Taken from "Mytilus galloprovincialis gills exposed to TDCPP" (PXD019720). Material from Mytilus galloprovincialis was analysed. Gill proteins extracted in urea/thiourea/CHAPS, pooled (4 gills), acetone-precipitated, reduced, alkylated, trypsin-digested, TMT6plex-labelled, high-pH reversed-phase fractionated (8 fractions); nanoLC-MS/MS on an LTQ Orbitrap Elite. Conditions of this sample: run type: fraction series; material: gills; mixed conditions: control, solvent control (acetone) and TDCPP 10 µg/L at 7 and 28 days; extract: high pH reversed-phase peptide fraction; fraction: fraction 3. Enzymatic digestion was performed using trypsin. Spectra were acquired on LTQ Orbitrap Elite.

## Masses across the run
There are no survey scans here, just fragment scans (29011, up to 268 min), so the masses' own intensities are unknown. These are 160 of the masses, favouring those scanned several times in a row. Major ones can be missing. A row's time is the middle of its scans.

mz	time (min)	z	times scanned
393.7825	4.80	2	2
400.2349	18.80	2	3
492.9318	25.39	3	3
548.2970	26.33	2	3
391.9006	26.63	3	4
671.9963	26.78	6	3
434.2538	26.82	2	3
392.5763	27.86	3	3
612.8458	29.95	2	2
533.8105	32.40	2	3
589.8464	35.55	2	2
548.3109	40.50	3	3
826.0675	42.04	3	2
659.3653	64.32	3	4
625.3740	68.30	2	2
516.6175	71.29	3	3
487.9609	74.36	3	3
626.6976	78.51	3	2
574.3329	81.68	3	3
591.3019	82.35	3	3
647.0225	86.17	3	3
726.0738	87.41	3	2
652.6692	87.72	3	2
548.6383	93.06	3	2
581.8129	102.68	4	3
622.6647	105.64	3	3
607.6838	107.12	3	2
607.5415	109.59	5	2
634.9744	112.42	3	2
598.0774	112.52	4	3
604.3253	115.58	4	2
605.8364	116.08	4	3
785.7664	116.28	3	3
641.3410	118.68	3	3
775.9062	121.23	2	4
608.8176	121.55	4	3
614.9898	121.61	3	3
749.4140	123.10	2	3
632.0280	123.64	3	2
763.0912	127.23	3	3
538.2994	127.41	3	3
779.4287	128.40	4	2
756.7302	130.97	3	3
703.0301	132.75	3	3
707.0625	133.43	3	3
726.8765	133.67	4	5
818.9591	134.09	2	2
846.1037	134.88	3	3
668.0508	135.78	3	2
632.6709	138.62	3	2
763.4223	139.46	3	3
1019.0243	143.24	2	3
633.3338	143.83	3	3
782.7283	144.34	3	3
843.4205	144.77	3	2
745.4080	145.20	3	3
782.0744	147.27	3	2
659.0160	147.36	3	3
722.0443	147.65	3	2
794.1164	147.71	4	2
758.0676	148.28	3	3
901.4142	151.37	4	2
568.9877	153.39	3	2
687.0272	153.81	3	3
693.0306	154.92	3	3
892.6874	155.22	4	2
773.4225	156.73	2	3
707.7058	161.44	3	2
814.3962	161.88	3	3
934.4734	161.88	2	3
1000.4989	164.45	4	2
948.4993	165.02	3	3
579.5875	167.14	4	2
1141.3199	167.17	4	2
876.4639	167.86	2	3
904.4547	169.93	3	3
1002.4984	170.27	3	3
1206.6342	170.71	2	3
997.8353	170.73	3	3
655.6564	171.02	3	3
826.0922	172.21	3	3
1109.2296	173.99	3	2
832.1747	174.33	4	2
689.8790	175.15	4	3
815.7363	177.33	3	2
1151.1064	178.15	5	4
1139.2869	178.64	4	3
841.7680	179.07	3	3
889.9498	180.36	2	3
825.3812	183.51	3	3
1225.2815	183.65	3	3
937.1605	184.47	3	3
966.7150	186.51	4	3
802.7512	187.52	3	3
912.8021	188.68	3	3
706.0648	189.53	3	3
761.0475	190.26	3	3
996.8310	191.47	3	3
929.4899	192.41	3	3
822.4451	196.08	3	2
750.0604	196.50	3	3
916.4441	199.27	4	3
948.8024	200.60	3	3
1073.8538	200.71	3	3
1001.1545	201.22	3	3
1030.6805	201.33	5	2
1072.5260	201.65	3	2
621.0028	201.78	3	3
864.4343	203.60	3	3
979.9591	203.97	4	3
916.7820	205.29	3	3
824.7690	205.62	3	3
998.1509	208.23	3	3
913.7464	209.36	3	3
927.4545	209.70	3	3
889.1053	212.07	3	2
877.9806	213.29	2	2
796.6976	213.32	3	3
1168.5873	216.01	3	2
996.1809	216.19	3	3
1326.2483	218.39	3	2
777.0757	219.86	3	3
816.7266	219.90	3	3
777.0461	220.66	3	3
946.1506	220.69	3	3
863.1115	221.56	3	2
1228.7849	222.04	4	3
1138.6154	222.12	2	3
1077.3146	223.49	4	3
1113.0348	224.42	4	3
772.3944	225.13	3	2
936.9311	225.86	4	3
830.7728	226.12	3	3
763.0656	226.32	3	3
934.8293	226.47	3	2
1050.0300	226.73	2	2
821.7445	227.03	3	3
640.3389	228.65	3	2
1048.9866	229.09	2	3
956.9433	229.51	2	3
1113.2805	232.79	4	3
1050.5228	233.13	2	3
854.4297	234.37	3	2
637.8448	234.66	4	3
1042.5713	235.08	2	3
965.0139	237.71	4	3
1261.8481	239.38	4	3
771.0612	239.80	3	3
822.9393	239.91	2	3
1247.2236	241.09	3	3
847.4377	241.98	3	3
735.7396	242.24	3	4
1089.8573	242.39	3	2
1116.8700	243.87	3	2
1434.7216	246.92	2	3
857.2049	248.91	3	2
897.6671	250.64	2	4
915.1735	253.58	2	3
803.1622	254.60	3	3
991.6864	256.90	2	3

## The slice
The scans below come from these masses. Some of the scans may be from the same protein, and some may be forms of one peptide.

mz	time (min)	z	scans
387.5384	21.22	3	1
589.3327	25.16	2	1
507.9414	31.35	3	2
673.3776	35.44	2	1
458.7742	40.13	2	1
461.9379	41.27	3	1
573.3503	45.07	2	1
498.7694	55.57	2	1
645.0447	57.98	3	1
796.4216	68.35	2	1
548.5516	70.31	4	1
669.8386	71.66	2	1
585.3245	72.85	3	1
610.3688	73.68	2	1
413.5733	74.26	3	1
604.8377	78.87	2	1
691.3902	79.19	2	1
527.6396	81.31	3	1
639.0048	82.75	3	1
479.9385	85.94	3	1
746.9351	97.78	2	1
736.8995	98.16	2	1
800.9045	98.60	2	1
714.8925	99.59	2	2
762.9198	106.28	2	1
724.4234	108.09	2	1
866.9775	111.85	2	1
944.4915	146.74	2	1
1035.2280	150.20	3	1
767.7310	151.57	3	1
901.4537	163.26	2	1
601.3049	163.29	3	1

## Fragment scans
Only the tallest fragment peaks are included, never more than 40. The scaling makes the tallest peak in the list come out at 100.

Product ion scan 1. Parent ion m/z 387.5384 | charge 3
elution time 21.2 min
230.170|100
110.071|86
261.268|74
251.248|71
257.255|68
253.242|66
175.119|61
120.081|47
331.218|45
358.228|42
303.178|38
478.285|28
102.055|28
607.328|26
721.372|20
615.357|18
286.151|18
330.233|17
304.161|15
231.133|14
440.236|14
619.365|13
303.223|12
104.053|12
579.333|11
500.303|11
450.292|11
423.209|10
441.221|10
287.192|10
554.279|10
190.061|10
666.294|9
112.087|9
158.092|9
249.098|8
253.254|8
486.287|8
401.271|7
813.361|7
Best hit: (tmt)-TFENHQR [very high, 99%]
Ion assignments:
230.17	intact tag
110.07	Imm-H
175.12	y1
120.08	Imm-F
331.22	b1
303.18	y2
478.29	b2
102.06	Imm-E
607.33	b3
721.37	b4
286.15	y2-NH3
440.24	y3
303.22	a1
579.33	a3
450.29	a2
423.21	y3-NH3
554.28	y4
666.29	y5-NH3
112.09	Imm-R-NH3
158.09	y1-NH3
813.36	y6-NH3

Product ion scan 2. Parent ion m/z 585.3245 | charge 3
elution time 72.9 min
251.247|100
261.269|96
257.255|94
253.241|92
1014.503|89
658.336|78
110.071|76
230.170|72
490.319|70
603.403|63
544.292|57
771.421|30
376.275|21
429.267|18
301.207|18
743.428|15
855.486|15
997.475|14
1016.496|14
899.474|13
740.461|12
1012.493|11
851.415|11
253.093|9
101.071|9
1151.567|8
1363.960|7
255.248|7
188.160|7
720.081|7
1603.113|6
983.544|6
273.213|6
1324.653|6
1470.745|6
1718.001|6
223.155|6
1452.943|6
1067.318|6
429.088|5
Best hit: (tmt)-AQDNLQDHLNK(tmt) [very high, 99%]
Ion assignments:
1014.50	b7
658.34	b4
110.07	Imm-H
230.17	intact tag
490.32	y2
603.40	y3
544.29	b3
771.42	b5
376.28	y1
429.27	b2
301.21	b1
743.43	a5
855.49	y5
997.48	b7-NH3
899.47	b6
740.46	y4
253.09	internal DH
101.07	Imm-Q
1151.57	b8
983.54	y6
273.21	a1

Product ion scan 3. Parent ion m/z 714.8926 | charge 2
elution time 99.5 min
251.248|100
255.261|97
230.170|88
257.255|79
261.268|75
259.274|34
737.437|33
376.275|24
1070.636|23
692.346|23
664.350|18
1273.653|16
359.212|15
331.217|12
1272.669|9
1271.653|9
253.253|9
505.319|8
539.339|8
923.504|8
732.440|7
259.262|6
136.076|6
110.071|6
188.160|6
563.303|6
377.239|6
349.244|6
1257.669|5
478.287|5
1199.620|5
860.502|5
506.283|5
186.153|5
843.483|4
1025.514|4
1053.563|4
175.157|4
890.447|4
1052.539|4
Best hit: (tmt)-FEGEPTYK(tmt) [very high, 99%]
Ion assignments:
230.17	intact tag
737.44	y4
376.28	y1
692.35	b4
664.35	a4
539.34	y2
923.50	y6
136.08	Imm-Y
563.30	b3
377.24	b1
349.24	a1
478.29	a2
506.28	b2
890.45	b6
1052.54	y7

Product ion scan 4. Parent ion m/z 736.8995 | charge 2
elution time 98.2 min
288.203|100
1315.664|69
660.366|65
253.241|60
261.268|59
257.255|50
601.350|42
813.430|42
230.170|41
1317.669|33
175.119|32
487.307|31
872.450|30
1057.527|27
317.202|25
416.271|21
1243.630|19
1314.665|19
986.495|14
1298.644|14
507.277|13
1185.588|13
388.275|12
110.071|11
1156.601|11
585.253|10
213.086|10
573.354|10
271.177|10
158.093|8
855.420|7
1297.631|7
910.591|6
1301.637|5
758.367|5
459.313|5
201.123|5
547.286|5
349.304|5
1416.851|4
Best hit: (tmt)-SVANPDLGSDLR [very high, 99%]
Ion assignments:
288.20	y2
660.37	y6
601.35	b4
813.43	b6
230.17	intact tag
175.12	y1
487.31	b3
872.45	y8
1057.53	y10
317.20	b1
416.27	b2
986.50	y9
1185.59	b10
388.28	a2
1156.60	y11
585.25	internal PDLGSD
213.09	internal PD
573.35	a4
271.18	y2-NH3
158.09	y1-NH3
855.42	y8-NH3
758.37	y7-NH3
459.31	a3
547.29	y5

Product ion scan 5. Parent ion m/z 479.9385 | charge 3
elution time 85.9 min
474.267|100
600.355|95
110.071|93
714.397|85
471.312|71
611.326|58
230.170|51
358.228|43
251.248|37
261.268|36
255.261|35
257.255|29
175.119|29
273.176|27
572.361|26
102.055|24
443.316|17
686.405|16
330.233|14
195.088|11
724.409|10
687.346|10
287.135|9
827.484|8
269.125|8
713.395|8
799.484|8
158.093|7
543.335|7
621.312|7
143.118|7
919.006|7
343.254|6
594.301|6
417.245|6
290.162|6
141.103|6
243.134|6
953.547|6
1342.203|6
Best hit: (tmt)-GALENLHGLER [very high, 99%]
Ion assignments:
474.27	y4
600.36	b4
110.07	Imm-H
714.40	b5
471.31	b3
611.33	y5
230.17	intact tag
358.23	b2
175.12	y1
572.36	a4
102.06	Imm-E
443.32	a3
686.41	a5
330.23	a2
195.09	internal HG
724.41	y6
287.14	y2-NH3
827.48	b6
799.48	a6
158.09	y1-NH3
594.30	y5-NH3
417.25	y3
243.13	internal LE

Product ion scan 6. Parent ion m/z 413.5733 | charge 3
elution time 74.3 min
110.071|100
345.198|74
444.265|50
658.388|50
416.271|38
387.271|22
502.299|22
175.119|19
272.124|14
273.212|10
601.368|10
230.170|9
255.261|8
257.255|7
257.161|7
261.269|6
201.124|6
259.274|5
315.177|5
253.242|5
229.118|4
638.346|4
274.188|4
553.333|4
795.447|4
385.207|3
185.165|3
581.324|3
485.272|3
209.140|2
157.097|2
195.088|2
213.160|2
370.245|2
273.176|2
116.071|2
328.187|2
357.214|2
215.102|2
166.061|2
Best hit: (tmt)-DVHGVDLVR [very high, 99%]
Ion assignments:
110.07	Imm-H
345.20	b1
444.27	b2
658.39	y6
416.27	a2
387.27	y3
502.30	y4
175.12	y1
272.12	internal GVD
601.37	y5
230.17	intact tag
257.16	y2-NH3
201.12	internal DL-CO
229.12	internal DL
638.35	b4
274.19	y2
553.33	a3
795.45	y7
385.21	internal GVDL
185.17	internal LV-CO
581.32	b3
485.27	y4-NH3
157.10	internal GV
195.09	internal HG
213.16	internal LV
370.25	y3-NH3
328.19	internal VDL
215.10	internal VD

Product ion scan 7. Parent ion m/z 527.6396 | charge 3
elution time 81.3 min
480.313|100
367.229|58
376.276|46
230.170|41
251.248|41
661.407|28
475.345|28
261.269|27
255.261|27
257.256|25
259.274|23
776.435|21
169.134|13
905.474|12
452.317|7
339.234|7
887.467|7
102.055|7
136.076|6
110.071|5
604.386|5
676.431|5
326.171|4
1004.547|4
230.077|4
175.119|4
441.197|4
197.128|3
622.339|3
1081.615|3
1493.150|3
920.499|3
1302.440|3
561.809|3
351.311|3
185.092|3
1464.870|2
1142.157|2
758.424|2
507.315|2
Best hit: (tmt)-HLPVEN(deam)GEVK(tmt) [very high, 99%]
Ion assignments:
480.31	b2
367.23	b1
376.28	y1
230.17	intact tag
661.41	y4
475.35	y2
776.44	y5
169.13	internal PV-CO
905.47	y6
452.32	a2
339.23	a1
887.47	y6-H2O
102.06	Imm-E
110.07	Imm-H
604.39	y3
676.43	b4
326.17	internal PVE
1004.55	y7
441.20	internal PVEN(deam)
197.13	internal PV
920.50	b6
758.42	y5-H2O

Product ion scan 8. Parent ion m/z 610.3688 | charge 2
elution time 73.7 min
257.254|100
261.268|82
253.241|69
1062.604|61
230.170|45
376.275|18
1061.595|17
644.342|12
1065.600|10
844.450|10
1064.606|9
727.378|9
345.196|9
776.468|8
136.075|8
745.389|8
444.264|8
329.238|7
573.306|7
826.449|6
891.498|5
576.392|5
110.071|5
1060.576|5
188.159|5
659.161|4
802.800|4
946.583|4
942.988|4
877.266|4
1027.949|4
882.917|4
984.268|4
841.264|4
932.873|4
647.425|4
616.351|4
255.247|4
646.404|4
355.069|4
Best hit: (tmt)-VDEATVK(tmt) [very high, 99%]
Ion assignments:
230.17	intact tag
376.28	y1
644.34	b4
844.45	b6
727.38	b5-H2O
776.47	y5
745.39	b5
444.26	b2
329.24	b1
573.31	b3
826.45	b6-H2O
891.50	y6
576.39	y3
647.43	y4
616.35	a4

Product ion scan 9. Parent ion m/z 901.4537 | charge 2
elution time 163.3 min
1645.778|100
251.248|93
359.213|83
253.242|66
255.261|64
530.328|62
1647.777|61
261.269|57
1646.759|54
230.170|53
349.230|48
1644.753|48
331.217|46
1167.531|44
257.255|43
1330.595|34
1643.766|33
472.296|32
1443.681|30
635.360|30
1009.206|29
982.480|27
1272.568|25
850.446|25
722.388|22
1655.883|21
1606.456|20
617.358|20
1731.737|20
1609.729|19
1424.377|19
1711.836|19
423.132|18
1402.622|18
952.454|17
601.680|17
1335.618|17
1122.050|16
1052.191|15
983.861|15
Best hit: (tmt)-ELYSQC(cam)FDELIR [very high, 99%]
Ion assignments:
359.21	b1
530.33	y4
230.17	intact tag
331.22	a1
1167.53	y9
1330.60	y10
472.30	b2
1443.68	y11
635.36	b3
1272.57	b8
850.45	b5
722.39	b4
617.36	b3-H2O
423.13	internal C(cam)FD
952.45	y7

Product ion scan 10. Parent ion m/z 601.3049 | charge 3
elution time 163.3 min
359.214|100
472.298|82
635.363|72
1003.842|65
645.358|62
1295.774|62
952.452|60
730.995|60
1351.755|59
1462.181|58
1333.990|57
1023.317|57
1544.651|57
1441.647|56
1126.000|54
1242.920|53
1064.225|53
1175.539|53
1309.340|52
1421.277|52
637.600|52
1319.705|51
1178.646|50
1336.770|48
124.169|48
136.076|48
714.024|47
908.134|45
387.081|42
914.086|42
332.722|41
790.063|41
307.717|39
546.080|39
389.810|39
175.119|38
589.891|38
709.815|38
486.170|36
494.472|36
The same neutral mass as scan 9, in a different charge state and at about the same time. Recurring here: scan 9's b1, b2, b3 and y7.
Best hit: (tmt)-ELYSQC(cam)FDELIR [very high, 99%]
Ion assignments:
359.21	b1
472.30	b2
635.36	b3
645.36	y5
952.45	y7
136.08	Imm-Y
175.12	y1

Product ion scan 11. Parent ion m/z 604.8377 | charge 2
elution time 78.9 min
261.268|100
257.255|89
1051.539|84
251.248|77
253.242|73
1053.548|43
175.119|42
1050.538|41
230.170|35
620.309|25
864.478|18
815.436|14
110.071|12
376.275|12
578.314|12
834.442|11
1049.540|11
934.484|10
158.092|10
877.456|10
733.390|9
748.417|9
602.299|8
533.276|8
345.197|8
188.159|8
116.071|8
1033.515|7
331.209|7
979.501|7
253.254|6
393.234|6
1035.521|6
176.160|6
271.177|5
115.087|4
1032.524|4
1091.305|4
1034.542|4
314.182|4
Best hit: (tmt)-YANIGEGVR at M+1 [high, 85%]
Ion assignments:
175.12	y1
230.17	intact tag
815.44	y8
578.31	b3
934.48	b7
158.09	y1-NH3
877.46	b6
748.42	b5
331.21	y3
393.23	b1
314.18	y3-NH3

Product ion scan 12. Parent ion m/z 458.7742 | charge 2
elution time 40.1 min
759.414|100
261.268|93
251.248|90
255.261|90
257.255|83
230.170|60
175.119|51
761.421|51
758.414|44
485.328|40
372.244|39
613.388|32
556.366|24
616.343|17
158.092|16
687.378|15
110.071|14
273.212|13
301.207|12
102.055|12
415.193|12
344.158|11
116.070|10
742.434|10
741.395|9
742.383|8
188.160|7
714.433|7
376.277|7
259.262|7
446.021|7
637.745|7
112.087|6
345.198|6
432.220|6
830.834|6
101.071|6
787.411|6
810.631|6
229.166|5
Best hit: (tmt)-AALAGER [high, 95%]
Ion assignments:
230.17	intact tag
175.12	y1
485.33	b3
372.24	b2
613.39	b5
556.37	b4
616.34	y6
158.09	y1-NH3
273.21	a1
301.21	b1
102.06	Imm-E
415.19	y4-NH3
344.16	y3-NH3
742.43	b6
714.43	a6
112.09	Imm-R-NH3
432.22	y4

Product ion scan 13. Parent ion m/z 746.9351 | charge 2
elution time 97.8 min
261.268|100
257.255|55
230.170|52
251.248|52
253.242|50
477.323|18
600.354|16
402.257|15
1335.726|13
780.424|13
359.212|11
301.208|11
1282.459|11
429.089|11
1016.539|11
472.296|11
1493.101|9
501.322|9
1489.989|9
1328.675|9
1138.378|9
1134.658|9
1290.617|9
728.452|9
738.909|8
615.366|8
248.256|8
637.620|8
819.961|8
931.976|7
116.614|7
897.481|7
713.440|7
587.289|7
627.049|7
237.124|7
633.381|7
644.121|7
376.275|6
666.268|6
Best hit: (tmt)-ELQITSDTK(tmt) [high, 85%]
Ion assignments:
230.17	intact tag
477.32	y2
600.35	b3
780.42	y5
359.21	b1
1016.54	b7
472.30	b2
1134.66	y8
713.44	b4
376.28	y1

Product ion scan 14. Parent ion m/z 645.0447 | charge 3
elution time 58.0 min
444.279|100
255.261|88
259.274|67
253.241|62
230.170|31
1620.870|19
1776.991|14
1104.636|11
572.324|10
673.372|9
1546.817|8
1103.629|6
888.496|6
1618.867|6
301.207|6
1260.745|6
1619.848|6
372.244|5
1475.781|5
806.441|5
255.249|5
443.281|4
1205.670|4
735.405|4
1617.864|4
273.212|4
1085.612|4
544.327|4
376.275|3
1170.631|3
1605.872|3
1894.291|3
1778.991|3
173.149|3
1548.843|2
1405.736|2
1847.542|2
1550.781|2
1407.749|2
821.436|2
Best hit: (tmt)-AAAETPK(tmt)AEK(tmt)TE [high, 90%]
Ion assignments:
230.17	intact tag
572.32	b4
673.37	b5
301.21	b1
1260.75	y7
372.24	b2
806.44	y5
443.28	b3
735.41	y4
273.21	a1
544.33	a4

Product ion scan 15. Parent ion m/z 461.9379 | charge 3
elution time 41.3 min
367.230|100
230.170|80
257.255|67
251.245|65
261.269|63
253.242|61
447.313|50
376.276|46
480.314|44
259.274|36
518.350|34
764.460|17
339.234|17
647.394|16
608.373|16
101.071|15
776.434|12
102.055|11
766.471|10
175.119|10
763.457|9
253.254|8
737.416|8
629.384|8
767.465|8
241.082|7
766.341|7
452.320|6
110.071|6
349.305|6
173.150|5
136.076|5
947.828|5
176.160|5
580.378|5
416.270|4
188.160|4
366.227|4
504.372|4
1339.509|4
Best hit: (tmt)-HIQEEAAK(tmt) [very high, 99%]
Ion assignments:
367.23	b1
230.17	intact tag
447.31	y2
376.28	y1
480.31	b2
518.35	y3
339.23	a1
647.39	y4
608.37	b3
101.07	Imm-Q
776.43	y5
102.06	Imm-E
737.42	b4
629.38	y4-H2O
452.32	a2
110.07	Imm-H
580.38	a3

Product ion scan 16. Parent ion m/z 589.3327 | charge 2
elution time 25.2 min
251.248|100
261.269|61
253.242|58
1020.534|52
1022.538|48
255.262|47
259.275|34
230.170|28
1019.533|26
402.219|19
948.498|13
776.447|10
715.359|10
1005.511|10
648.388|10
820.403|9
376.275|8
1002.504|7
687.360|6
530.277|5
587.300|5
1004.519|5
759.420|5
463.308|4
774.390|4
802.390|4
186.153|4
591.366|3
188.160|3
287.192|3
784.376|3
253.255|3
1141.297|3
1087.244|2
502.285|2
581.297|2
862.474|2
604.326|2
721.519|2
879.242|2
Best hit: (tmt)-GDQGQSK(tmt) [high, 90%]
Ion assignments:
230.17	intact tag
402.22	b2
776.45	y5
715.36	b5
648.39	y4
376.28	y1
687.36	a5
530.28	b3
587.30	b4
759.42	y5-NH3
463.31	y2
774.39	a6
802.39	b6
591.37	y3
287.19	b1
784.38	b6-H2O
502.29	a3

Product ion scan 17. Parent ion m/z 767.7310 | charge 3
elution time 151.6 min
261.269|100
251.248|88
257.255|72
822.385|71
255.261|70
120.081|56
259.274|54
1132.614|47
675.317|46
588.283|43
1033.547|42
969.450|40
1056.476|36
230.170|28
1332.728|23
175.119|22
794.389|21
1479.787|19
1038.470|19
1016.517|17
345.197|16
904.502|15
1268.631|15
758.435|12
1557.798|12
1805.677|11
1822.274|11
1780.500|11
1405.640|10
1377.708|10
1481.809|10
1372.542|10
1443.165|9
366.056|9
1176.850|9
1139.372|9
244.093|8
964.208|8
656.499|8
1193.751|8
Best hit: (tmt)-DQDSFFSLVEENK(tmt)ER [very high, 99%]
Ion assignments:
822.39	b5
120.08	Imm-F
1132.61	y7
675.32	b4
588.28	b3
1033.55	y6
969.45	b6
1056.48	b7
230.17	intact tag
1332.73	y9
175.12	y1
794.39	a5
1479.79	y10
1038.47	b7-H2O
1016.52	y6-NH3
345.20	b1
904.50	y5
1268.63	b9
758.44	y4-NH3
244.09	internal QD

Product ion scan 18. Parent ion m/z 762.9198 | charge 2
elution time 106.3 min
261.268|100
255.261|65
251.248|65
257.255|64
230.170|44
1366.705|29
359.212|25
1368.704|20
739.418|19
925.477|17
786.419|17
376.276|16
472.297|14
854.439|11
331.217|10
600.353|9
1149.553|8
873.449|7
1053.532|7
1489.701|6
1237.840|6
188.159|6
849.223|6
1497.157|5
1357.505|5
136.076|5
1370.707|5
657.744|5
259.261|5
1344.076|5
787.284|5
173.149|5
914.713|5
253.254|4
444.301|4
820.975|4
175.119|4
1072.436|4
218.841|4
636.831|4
Best hit: (tmt)-EIQADSFEK(tmt) [very high, 99%]
Ion assignments:
230.17	intact tag
359.21	b1
739.42	y4
925.48	y6
786.42	b5
376.28	y1
472.30	b2
854.44	y5
331.22	a1
600.35	b3
1149.55	b8
873.45	b6
1053.53	y7
444.30	a2

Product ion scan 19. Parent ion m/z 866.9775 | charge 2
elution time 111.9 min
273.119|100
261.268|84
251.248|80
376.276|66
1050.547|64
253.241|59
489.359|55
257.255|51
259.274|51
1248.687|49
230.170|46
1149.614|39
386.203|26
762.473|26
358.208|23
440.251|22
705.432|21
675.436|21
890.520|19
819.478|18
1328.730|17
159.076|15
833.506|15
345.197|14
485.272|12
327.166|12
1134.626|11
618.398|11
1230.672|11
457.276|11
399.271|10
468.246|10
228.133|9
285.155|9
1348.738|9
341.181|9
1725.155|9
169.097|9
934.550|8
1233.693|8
Best hit: TGNLVVVC(cam)ANSELK(tmt) [very high, 99%]
Ion assignments:
273.12	b3
376.28	y1
1050.55	y7
489.36	y2
1248.69	y9
230.17	intact tag
1149.61	y8
386.20	b4
358.21	a4
705.43	y4
890.52	y6
819.48	y5
159.08	b2
485.27	b5
618.40	y3
1230.67	y9-H2O
457.28	a5
468.25	b5-NH3
228.13	internal NL
285.16	internal GNL

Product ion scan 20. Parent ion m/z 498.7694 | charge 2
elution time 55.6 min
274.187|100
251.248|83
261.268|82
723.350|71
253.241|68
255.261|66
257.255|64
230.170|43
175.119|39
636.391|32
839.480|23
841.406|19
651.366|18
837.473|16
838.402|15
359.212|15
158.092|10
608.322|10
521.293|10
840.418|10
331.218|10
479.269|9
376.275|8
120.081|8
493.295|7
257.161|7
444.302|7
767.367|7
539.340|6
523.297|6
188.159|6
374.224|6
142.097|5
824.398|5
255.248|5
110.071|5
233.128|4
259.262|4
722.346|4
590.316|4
Best hit: (tmt)-SGFSDVR [high, 95%]
Ion assignments:
274.19	y2
723.35	b5
230.17	intact tag
175.12	y1
158.09	y1-NH3
608.32	b4
521.29	b3
120.08	Imm-F
493.30	a3
257.16	y2-NH3
374.22	b2
590.32	b4-H2O

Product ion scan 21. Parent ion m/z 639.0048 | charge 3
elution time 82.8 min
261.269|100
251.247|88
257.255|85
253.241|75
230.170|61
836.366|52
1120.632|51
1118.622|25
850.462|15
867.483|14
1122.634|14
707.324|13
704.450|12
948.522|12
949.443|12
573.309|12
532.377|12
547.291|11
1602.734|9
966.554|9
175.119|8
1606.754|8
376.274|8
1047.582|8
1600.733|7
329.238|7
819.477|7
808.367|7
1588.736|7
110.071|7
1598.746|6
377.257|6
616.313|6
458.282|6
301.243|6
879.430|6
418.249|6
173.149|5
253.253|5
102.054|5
Best hit: (tmt)-STEC(cam)EIVGYDK(tmt)R [very high, 99%]
Ion assignments:
230.17	intact tag
836.37	b5
850.46	y5-NH3
867.48	y5
707.32	b4
949.44	b6
532.38	y2
547.29	b3
966.55	y6
175.12	y1
808.37	a5
418.25	b2
102.05	Imm-E

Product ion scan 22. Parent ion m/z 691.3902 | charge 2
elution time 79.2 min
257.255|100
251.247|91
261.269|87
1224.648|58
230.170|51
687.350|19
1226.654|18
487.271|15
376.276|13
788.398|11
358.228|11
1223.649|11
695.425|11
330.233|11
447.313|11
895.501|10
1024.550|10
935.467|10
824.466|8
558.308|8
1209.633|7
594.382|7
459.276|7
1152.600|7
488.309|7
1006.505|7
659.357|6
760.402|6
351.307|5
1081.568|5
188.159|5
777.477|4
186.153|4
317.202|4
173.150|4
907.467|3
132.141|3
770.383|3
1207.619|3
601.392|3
Best hit: (tmt)-QEAETFAK(tmt) [very high, 99%]
Ion assignments:
230.17	intact tag
687.35	b4
487.27	b2
376.28	y1
788.40	b5
358.23	b1
695.43	y4
330.23	a1
447.31	y2
895.50	y6
1024.55	y7
935.47	b6
824.47	y5
558.31	b3
594.38	y3
459.28	a2
1006.51	b7
659.36	a4
760.40	a5
907.47	a6
770.38	b5-H2O

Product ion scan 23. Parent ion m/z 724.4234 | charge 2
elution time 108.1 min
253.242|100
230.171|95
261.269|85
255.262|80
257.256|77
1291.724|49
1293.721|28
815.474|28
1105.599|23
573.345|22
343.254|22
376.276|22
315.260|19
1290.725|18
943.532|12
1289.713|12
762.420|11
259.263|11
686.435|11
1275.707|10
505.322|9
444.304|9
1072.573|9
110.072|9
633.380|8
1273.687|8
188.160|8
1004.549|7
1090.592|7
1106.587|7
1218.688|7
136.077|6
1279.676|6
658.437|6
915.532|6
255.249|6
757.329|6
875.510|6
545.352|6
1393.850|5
Best hit: (tmt)-ITELEQEK(tmt) [very high, 99%]
Ion assignments:
230.17	intact tag
815.47	b5
1105.60	y7
573.35	b3
343.25	b1
376.28	y1
315.26	a1
943.53	b6
762.42	y4
686.44	b4
505.32	y2
444.30	b2
1072.57	b7
633.38	y3
1004.55	y6
658.44	a4
915.53	a6
875.51	y5
545.35	a3

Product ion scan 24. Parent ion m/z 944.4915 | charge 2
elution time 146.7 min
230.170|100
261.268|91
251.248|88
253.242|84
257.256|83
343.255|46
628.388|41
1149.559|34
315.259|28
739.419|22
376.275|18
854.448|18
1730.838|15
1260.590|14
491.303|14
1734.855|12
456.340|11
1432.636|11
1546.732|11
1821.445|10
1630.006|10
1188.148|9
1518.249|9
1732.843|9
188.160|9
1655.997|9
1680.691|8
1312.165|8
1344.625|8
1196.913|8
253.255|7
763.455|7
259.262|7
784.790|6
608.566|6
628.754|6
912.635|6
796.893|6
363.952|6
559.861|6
Best hit: (tmt)-LIGDYNEDTFDK(tmt) [very high, 99%]
Ion assignments:
230.17	intact tag
343.26	b1
628.39	b4
1149.56	b8
315.26	a1
739.42	y4
376.28	y1
854.45	y5
1260.59	y8
491.30	y2
456.34	b2
1432.64	y10

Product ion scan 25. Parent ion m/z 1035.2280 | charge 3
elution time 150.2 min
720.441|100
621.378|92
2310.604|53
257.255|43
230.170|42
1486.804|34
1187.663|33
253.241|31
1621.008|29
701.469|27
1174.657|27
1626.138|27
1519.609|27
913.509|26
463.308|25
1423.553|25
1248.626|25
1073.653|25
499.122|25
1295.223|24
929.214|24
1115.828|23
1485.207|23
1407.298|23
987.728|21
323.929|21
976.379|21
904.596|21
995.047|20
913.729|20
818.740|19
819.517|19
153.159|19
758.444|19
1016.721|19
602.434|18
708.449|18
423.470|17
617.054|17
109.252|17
Best hit: (tmt)-K(tmt)NELEDGIEVLDDQNNVVGTSK(tmt) [high, 90%]
Ion assignments:
720.44	y5
621.38	y4
230.17	intact tag
1486.80	b9
1187.66	b6
701.47	b2
463.31	y2
819.52	y6

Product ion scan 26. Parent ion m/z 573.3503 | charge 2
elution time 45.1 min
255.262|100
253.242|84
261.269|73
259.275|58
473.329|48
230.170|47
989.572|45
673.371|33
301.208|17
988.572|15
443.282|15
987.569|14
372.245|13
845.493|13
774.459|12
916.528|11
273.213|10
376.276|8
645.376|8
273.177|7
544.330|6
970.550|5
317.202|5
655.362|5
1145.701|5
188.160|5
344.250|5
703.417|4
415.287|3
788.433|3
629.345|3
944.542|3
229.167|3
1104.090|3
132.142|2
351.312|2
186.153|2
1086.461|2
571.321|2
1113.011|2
Relative to scan 14, the neutral mass is about 787.43 Da lighter. Shared peaks include scan 14's b1, b2, b3 and b5. Moved by the same mass: that scan's y7 to 473.33 (y2 here).
Best hit: (tmt)-AAAETPK(tmt) [high, 95%]
Ion assignments:
473.33	y2
230.17	intact tag
673.37	b5
301.21	b1
443.28	b3
372.25	b2
845.49	y6
774.46	y5
273.21	a1
376.28	y1
645.38	a5
655.36	b5-H2O
1145.70	precursor
344.25	a2
703.42	y4
415.29	a3

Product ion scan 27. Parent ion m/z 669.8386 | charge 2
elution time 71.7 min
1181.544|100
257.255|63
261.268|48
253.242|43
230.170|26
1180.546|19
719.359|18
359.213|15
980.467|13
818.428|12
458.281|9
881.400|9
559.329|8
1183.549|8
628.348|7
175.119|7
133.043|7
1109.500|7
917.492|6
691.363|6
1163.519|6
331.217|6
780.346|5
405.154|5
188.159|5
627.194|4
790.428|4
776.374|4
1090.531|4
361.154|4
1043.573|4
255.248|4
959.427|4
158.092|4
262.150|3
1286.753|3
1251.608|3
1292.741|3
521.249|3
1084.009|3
Best hit: (tmt)-EVTC(cam)VVC(cam)SR [very high, 99%]
Ion assignments:
230.17	intact tag
719.36	b4
359.21	b1
980.47	y8
818.43	b5
458.28	b2
881.40	y7
559.33	b3
175.12	y1
133.04	Imm-C(cam)
917.49	b6
691.36	a4
331.22	a1
780.35	y6
405.15	y3-NH3
790.43	a5
361.15	internal VTC(cam)
158.09	y1-NH3
262.15	y2
521.25	y4

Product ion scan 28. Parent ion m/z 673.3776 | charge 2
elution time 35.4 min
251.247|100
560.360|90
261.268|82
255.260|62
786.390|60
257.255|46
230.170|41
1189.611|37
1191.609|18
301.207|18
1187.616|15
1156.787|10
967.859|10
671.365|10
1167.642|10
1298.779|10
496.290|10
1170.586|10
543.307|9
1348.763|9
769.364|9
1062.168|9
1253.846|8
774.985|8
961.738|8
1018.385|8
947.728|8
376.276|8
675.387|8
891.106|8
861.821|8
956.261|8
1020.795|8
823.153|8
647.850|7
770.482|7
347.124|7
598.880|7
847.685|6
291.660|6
Best hit: (tmt)-ANQQDPSK(tmt) [very high, 98%]
Ion assignments:
560.36	y3
786.39	b5
230.17	intact tag
301.21	b1
671.37	b4
543.31	b3
769.36	b5-NH3
376.28	y1
675.39	y4

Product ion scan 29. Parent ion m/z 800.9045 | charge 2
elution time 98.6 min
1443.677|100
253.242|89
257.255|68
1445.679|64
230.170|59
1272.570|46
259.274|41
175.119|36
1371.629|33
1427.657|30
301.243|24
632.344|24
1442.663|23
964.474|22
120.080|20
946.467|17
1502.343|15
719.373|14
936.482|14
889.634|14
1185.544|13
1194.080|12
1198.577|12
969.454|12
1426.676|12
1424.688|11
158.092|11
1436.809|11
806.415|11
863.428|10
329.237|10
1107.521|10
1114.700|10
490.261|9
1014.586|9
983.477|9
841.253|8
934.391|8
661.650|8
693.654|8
Best hit: (tmt)-VSSESSGTFSLDR [very high, 99%]
Ion assignments:
230.17	intact tag
1272.57	y12
175.12	y1
301.24	a1
632.34	b4
964.47	b8
120.08	Imm-F
946.47	b8-H2O
719.37	b5
936.48	a8
1185.54	y11
1198.58	b10
969.45	y9
1426.68	b12
158.09	y1-NH3
806.42	b6
863.43	b7
329.24	b1
490.26	y4

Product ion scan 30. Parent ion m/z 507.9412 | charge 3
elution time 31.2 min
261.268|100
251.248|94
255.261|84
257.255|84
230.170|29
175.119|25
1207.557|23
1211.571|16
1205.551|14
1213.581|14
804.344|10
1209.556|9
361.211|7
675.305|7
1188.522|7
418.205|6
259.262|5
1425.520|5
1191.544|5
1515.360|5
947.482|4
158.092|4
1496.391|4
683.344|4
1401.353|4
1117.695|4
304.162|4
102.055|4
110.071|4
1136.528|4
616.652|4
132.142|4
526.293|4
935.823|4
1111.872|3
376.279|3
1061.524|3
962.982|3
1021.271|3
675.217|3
Best hit: (tmt)-MK(tmt)EQENER [high, 90%]
Ion assignments:
230.17	intact tag
175.12	y1
804.34	y6
361.21	b1
675.31	y5
418.21	y3
158.09	y1-NH3
304.16	y2
102.06	Imm-E

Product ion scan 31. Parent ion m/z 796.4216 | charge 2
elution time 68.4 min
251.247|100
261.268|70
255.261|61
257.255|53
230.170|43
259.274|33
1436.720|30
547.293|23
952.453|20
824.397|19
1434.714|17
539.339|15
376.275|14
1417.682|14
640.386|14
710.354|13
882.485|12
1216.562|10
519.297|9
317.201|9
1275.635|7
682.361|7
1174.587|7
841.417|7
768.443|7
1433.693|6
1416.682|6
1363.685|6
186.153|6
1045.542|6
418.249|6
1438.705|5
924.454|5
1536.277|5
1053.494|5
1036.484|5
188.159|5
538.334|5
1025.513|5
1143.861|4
Best hit: (tmt)-STEYNQTYK(tmt) [very high, 99%]
Ion assignments:
230.17	intact tag
547.29	b3
952.45	b6
824.40	b5
539.34	y2
376.28	y1
640.39	y3
710.35	b4
882.49	y5
1216.56	b8
519.30	a3
317.20	b1
1275.64	y8
682.36	a4
1174.59	y7
768.44	y4
1045.54	y6
418.25	b2
924.45	a6
1053.49	b7
1036.48	b7-NH3
1025.51	a7

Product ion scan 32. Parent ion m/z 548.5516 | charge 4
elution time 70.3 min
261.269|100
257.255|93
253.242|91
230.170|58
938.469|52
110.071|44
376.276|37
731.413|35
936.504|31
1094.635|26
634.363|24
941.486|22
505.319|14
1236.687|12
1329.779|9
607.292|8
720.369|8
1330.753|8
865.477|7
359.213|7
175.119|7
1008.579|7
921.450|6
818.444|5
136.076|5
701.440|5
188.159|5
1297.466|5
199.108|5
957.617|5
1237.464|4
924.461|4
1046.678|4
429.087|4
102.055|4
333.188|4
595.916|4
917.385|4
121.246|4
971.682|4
Best hit: (tmt)-K(tmt)YEEIDHSPEEK(tmt) [very high, 99%]
Ion assignments:
230.17	intact tag
938.47	y6-NH3
110.07	Imm-H
376.28	y1
731.41	y4
634.36	y3
505.32	y2
1236.69	b6
1008.58	b4
818.44	y5
136.08	Imm-Y
102.06	Imm-E

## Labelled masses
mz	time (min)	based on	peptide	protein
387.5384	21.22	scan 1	(tmt)-TFENHQR	Protein transport protein Sec31A (A0A8B6DRZ8)
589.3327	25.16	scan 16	(tmt)-GDQGQSK(tmt)	Nuclear protein MDM1 (A0A8B6FBF4)
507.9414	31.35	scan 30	(tmt)-MK(tmt)EQENER	Aspartate beta-hydroxylase (A0A8B6BDF7)
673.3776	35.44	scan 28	(tmt)-ANQQDPSK(tmt)	Dynein heavy chain, axonemal (A0A8B6BDQ5)
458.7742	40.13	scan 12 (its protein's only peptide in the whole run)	(tmt)-AALAGER	dynamin GTPase (A0A8B6FL00) (rests on one peptide)
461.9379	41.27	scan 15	(tmt)-HIQEEAAK(tmt)	threonine--tRNA ligase (A0A8B6C556)
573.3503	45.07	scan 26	(tmt)-AAAETPK(tmt)	Histone H1/5 (A0A8B6ETA9)
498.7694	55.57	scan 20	(tmt)-SGFSDVR	aspartate transaminase (A0A8B6GLQ5)
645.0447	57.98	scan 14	(tmt)-AAAETPK(tmt)AEK(tmt)TE	Histone H1/5 (A0A8B6ETA9)
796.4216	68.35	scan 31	(tmt)-STEYNQTYK(tmt)	Uncharacterized protein (A0A8B6H4Z9)
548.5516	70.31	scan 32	(tmt)-K(tmt)YEEIDHSPEEK(tmt)	Elongation factor Tu, mitochondrial (A0A8B6EGY0)
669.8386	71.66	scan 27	(tmt)-EVTC(cam)VVC(cam)SR	Uncharacterized protein (A0A8B6CFU8)
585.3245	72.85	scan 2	(tmt)-AQDNLQDHLNK(tmt)	Spectrin beta (A0A8B6F9T9)
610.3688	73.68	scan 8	(tmt)-VDEATVK(tmt)	Uncharacterized protein (A0A8B6CFU8)
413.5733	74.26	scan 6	(tmt)-DVHGVDLVR	Spectrin beta (A0A8B6F9T9)
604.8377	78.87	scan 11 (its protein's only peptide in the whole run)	(tmt)-YANIGEGVR at M+1	Mannose-1-phosphate guanylyltransferase (A0A8B6DB59) (rests on one peptide)
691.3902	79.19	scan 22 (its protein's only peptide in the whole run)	(tmt)-QEAETFAK(tmt)	EF-hand domain-containing protein (A0A8B6CHE5) (rests on one peptide)
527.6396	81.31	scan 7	(tmt)-HLPVEN(deam)GEVK(tmt)	Nuclear protein MDM1 (A0A8B6FBF4)
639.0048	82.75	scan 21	(tmt)-STEC(cam)EIVGYDK(tmt)R	Elongation factor Tu, mitochondrial (A0A8B6EGY0)
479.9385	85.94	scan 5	(tmt)-GALENLHGLER	Dynein heavy chain, axonemal (A0A8B6BDQ5)
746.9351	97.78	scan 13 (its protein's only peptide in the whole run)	(tmt)-ELQITSDTK(tmt)	Poly [ADP-ribose] polymerase (A0A8B6D7V5) (rests on one peptide)
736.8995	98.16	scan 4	(tmt)-SVANPDLGSDLR	Spectrin beta (A0A8B6F9T9)
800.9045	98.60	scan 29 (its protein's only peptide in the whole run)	(tmt)-VSSESSGTFSLDR	CUB domain-containing protein (A0A8B6EH01) (rests on one peptide)
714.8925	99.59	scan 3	(tmt)-FEGEPTYK(tmt)	Uncharacterized protein (A0A8B6H4Z9)
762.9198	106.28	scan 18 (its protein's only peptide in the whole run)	(tmt)-EIQADSFEK(tmt)	NF-kappa-B inhibitor zeta (A0A8B6CK78) (rests on one peptide)
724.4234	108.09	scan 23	(tmt)-ITELEQEK(tmt)	Dynein light intermediate chain, axonemal (A0A8B6HSL7)
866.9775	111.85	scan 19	TGNLVVVC(cam)ANSELK(tmt)	aspartate transaminase (A0A8B6GLQ5)
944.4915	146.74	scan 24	(tmt)-LIGDYNEDTFDK(tmt)	aspartate transaminase (A0A8B6GLQ5)
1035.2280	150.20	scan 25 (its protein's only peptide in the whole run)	(tmt)-K(tmt)NELEDGIEVLDDQNNVVGTSK(tmt)	Sidoreflexin (A0A8B6FBT1) (rests on one peptide)
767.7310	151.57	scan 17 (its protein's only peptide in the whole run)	(tmt)-DQDSFFSLVEENK(tmt)ER	Transporter (A0A8B6D558) (rests on one peptide)
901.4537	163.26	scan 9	(tmt)-ELYSQC(cam)FDELIR	Dynein light intermediate chain, axonemal (A0A8B6HSL7)
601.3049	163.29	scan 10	(tmt)-ELYSQC(cam)FDELIR	Dynein light intermediate chain, axonemal (A0A8B6HSL7)

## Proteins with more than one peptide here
- Scans 2, 4 and 6: 3 peptides of Spectrin beta (MGAL_10B018928, A0A8B6F9T9). These scans cover residues 1502-1513, 1772-1782 and 2041-2049 of its 2377 residues.
- Scans 3 and 31: 2 peptides of Uncharacterized protein (MGAL_10B021404, A0A8B6H4Z9). These scans cover residues 32-40 and 128-135 of its 449 residues.
- Scans 5 and 28: 2 peptides of Dynein heavy chain, axonemal (MGAL_10B033360, A0A8B6BDQ5). These scans cover residues 1365-1375 and 2663-2670 of its 2717 residues.
- Scans 7 and 16: 2 peptides of Nuclear protein MDM1 (MGAL_10B091164, A0A8B6FBF4). These scans cover residues 244-253 and 288-294 of its 352 residues.
- Scans 8 and 27: 2 peptides of Uncharacterized protein (MGAL_10B070319, A0A8B6CFU8). These scans cover residues 83-89 and 287-295 of its 295 residues.
- Scans 9, 10 and 23: 2 peptides of Dynein light intermediate chain, axonemal (MGAL_10B056931, A0A8B6HSL7). These scans cover residues 125-136 and 192-199 of its 258 residues.
- Scans 14 and 26: 2 peptides of Histone H1/5 (MGAL_10B007301, A0A8B6ETA9). These scans cover residues 193-204 of its 204 residues.
- Scans 19, 20 and 24: 3 peptides of aspartate transaminase (MGAL_10B042773, A0A8B6GLQ5). These scans cover residues 19-30, 144-150 and 261-274 of its 408 residues.
- Scans 21 and 32: 2 peptides of Elongation factor Tu, mitochondrial (MGAL_10B052720, A0A8B6EGY0). These scans cover residues 86-97 and 281-292 of its 461 residues.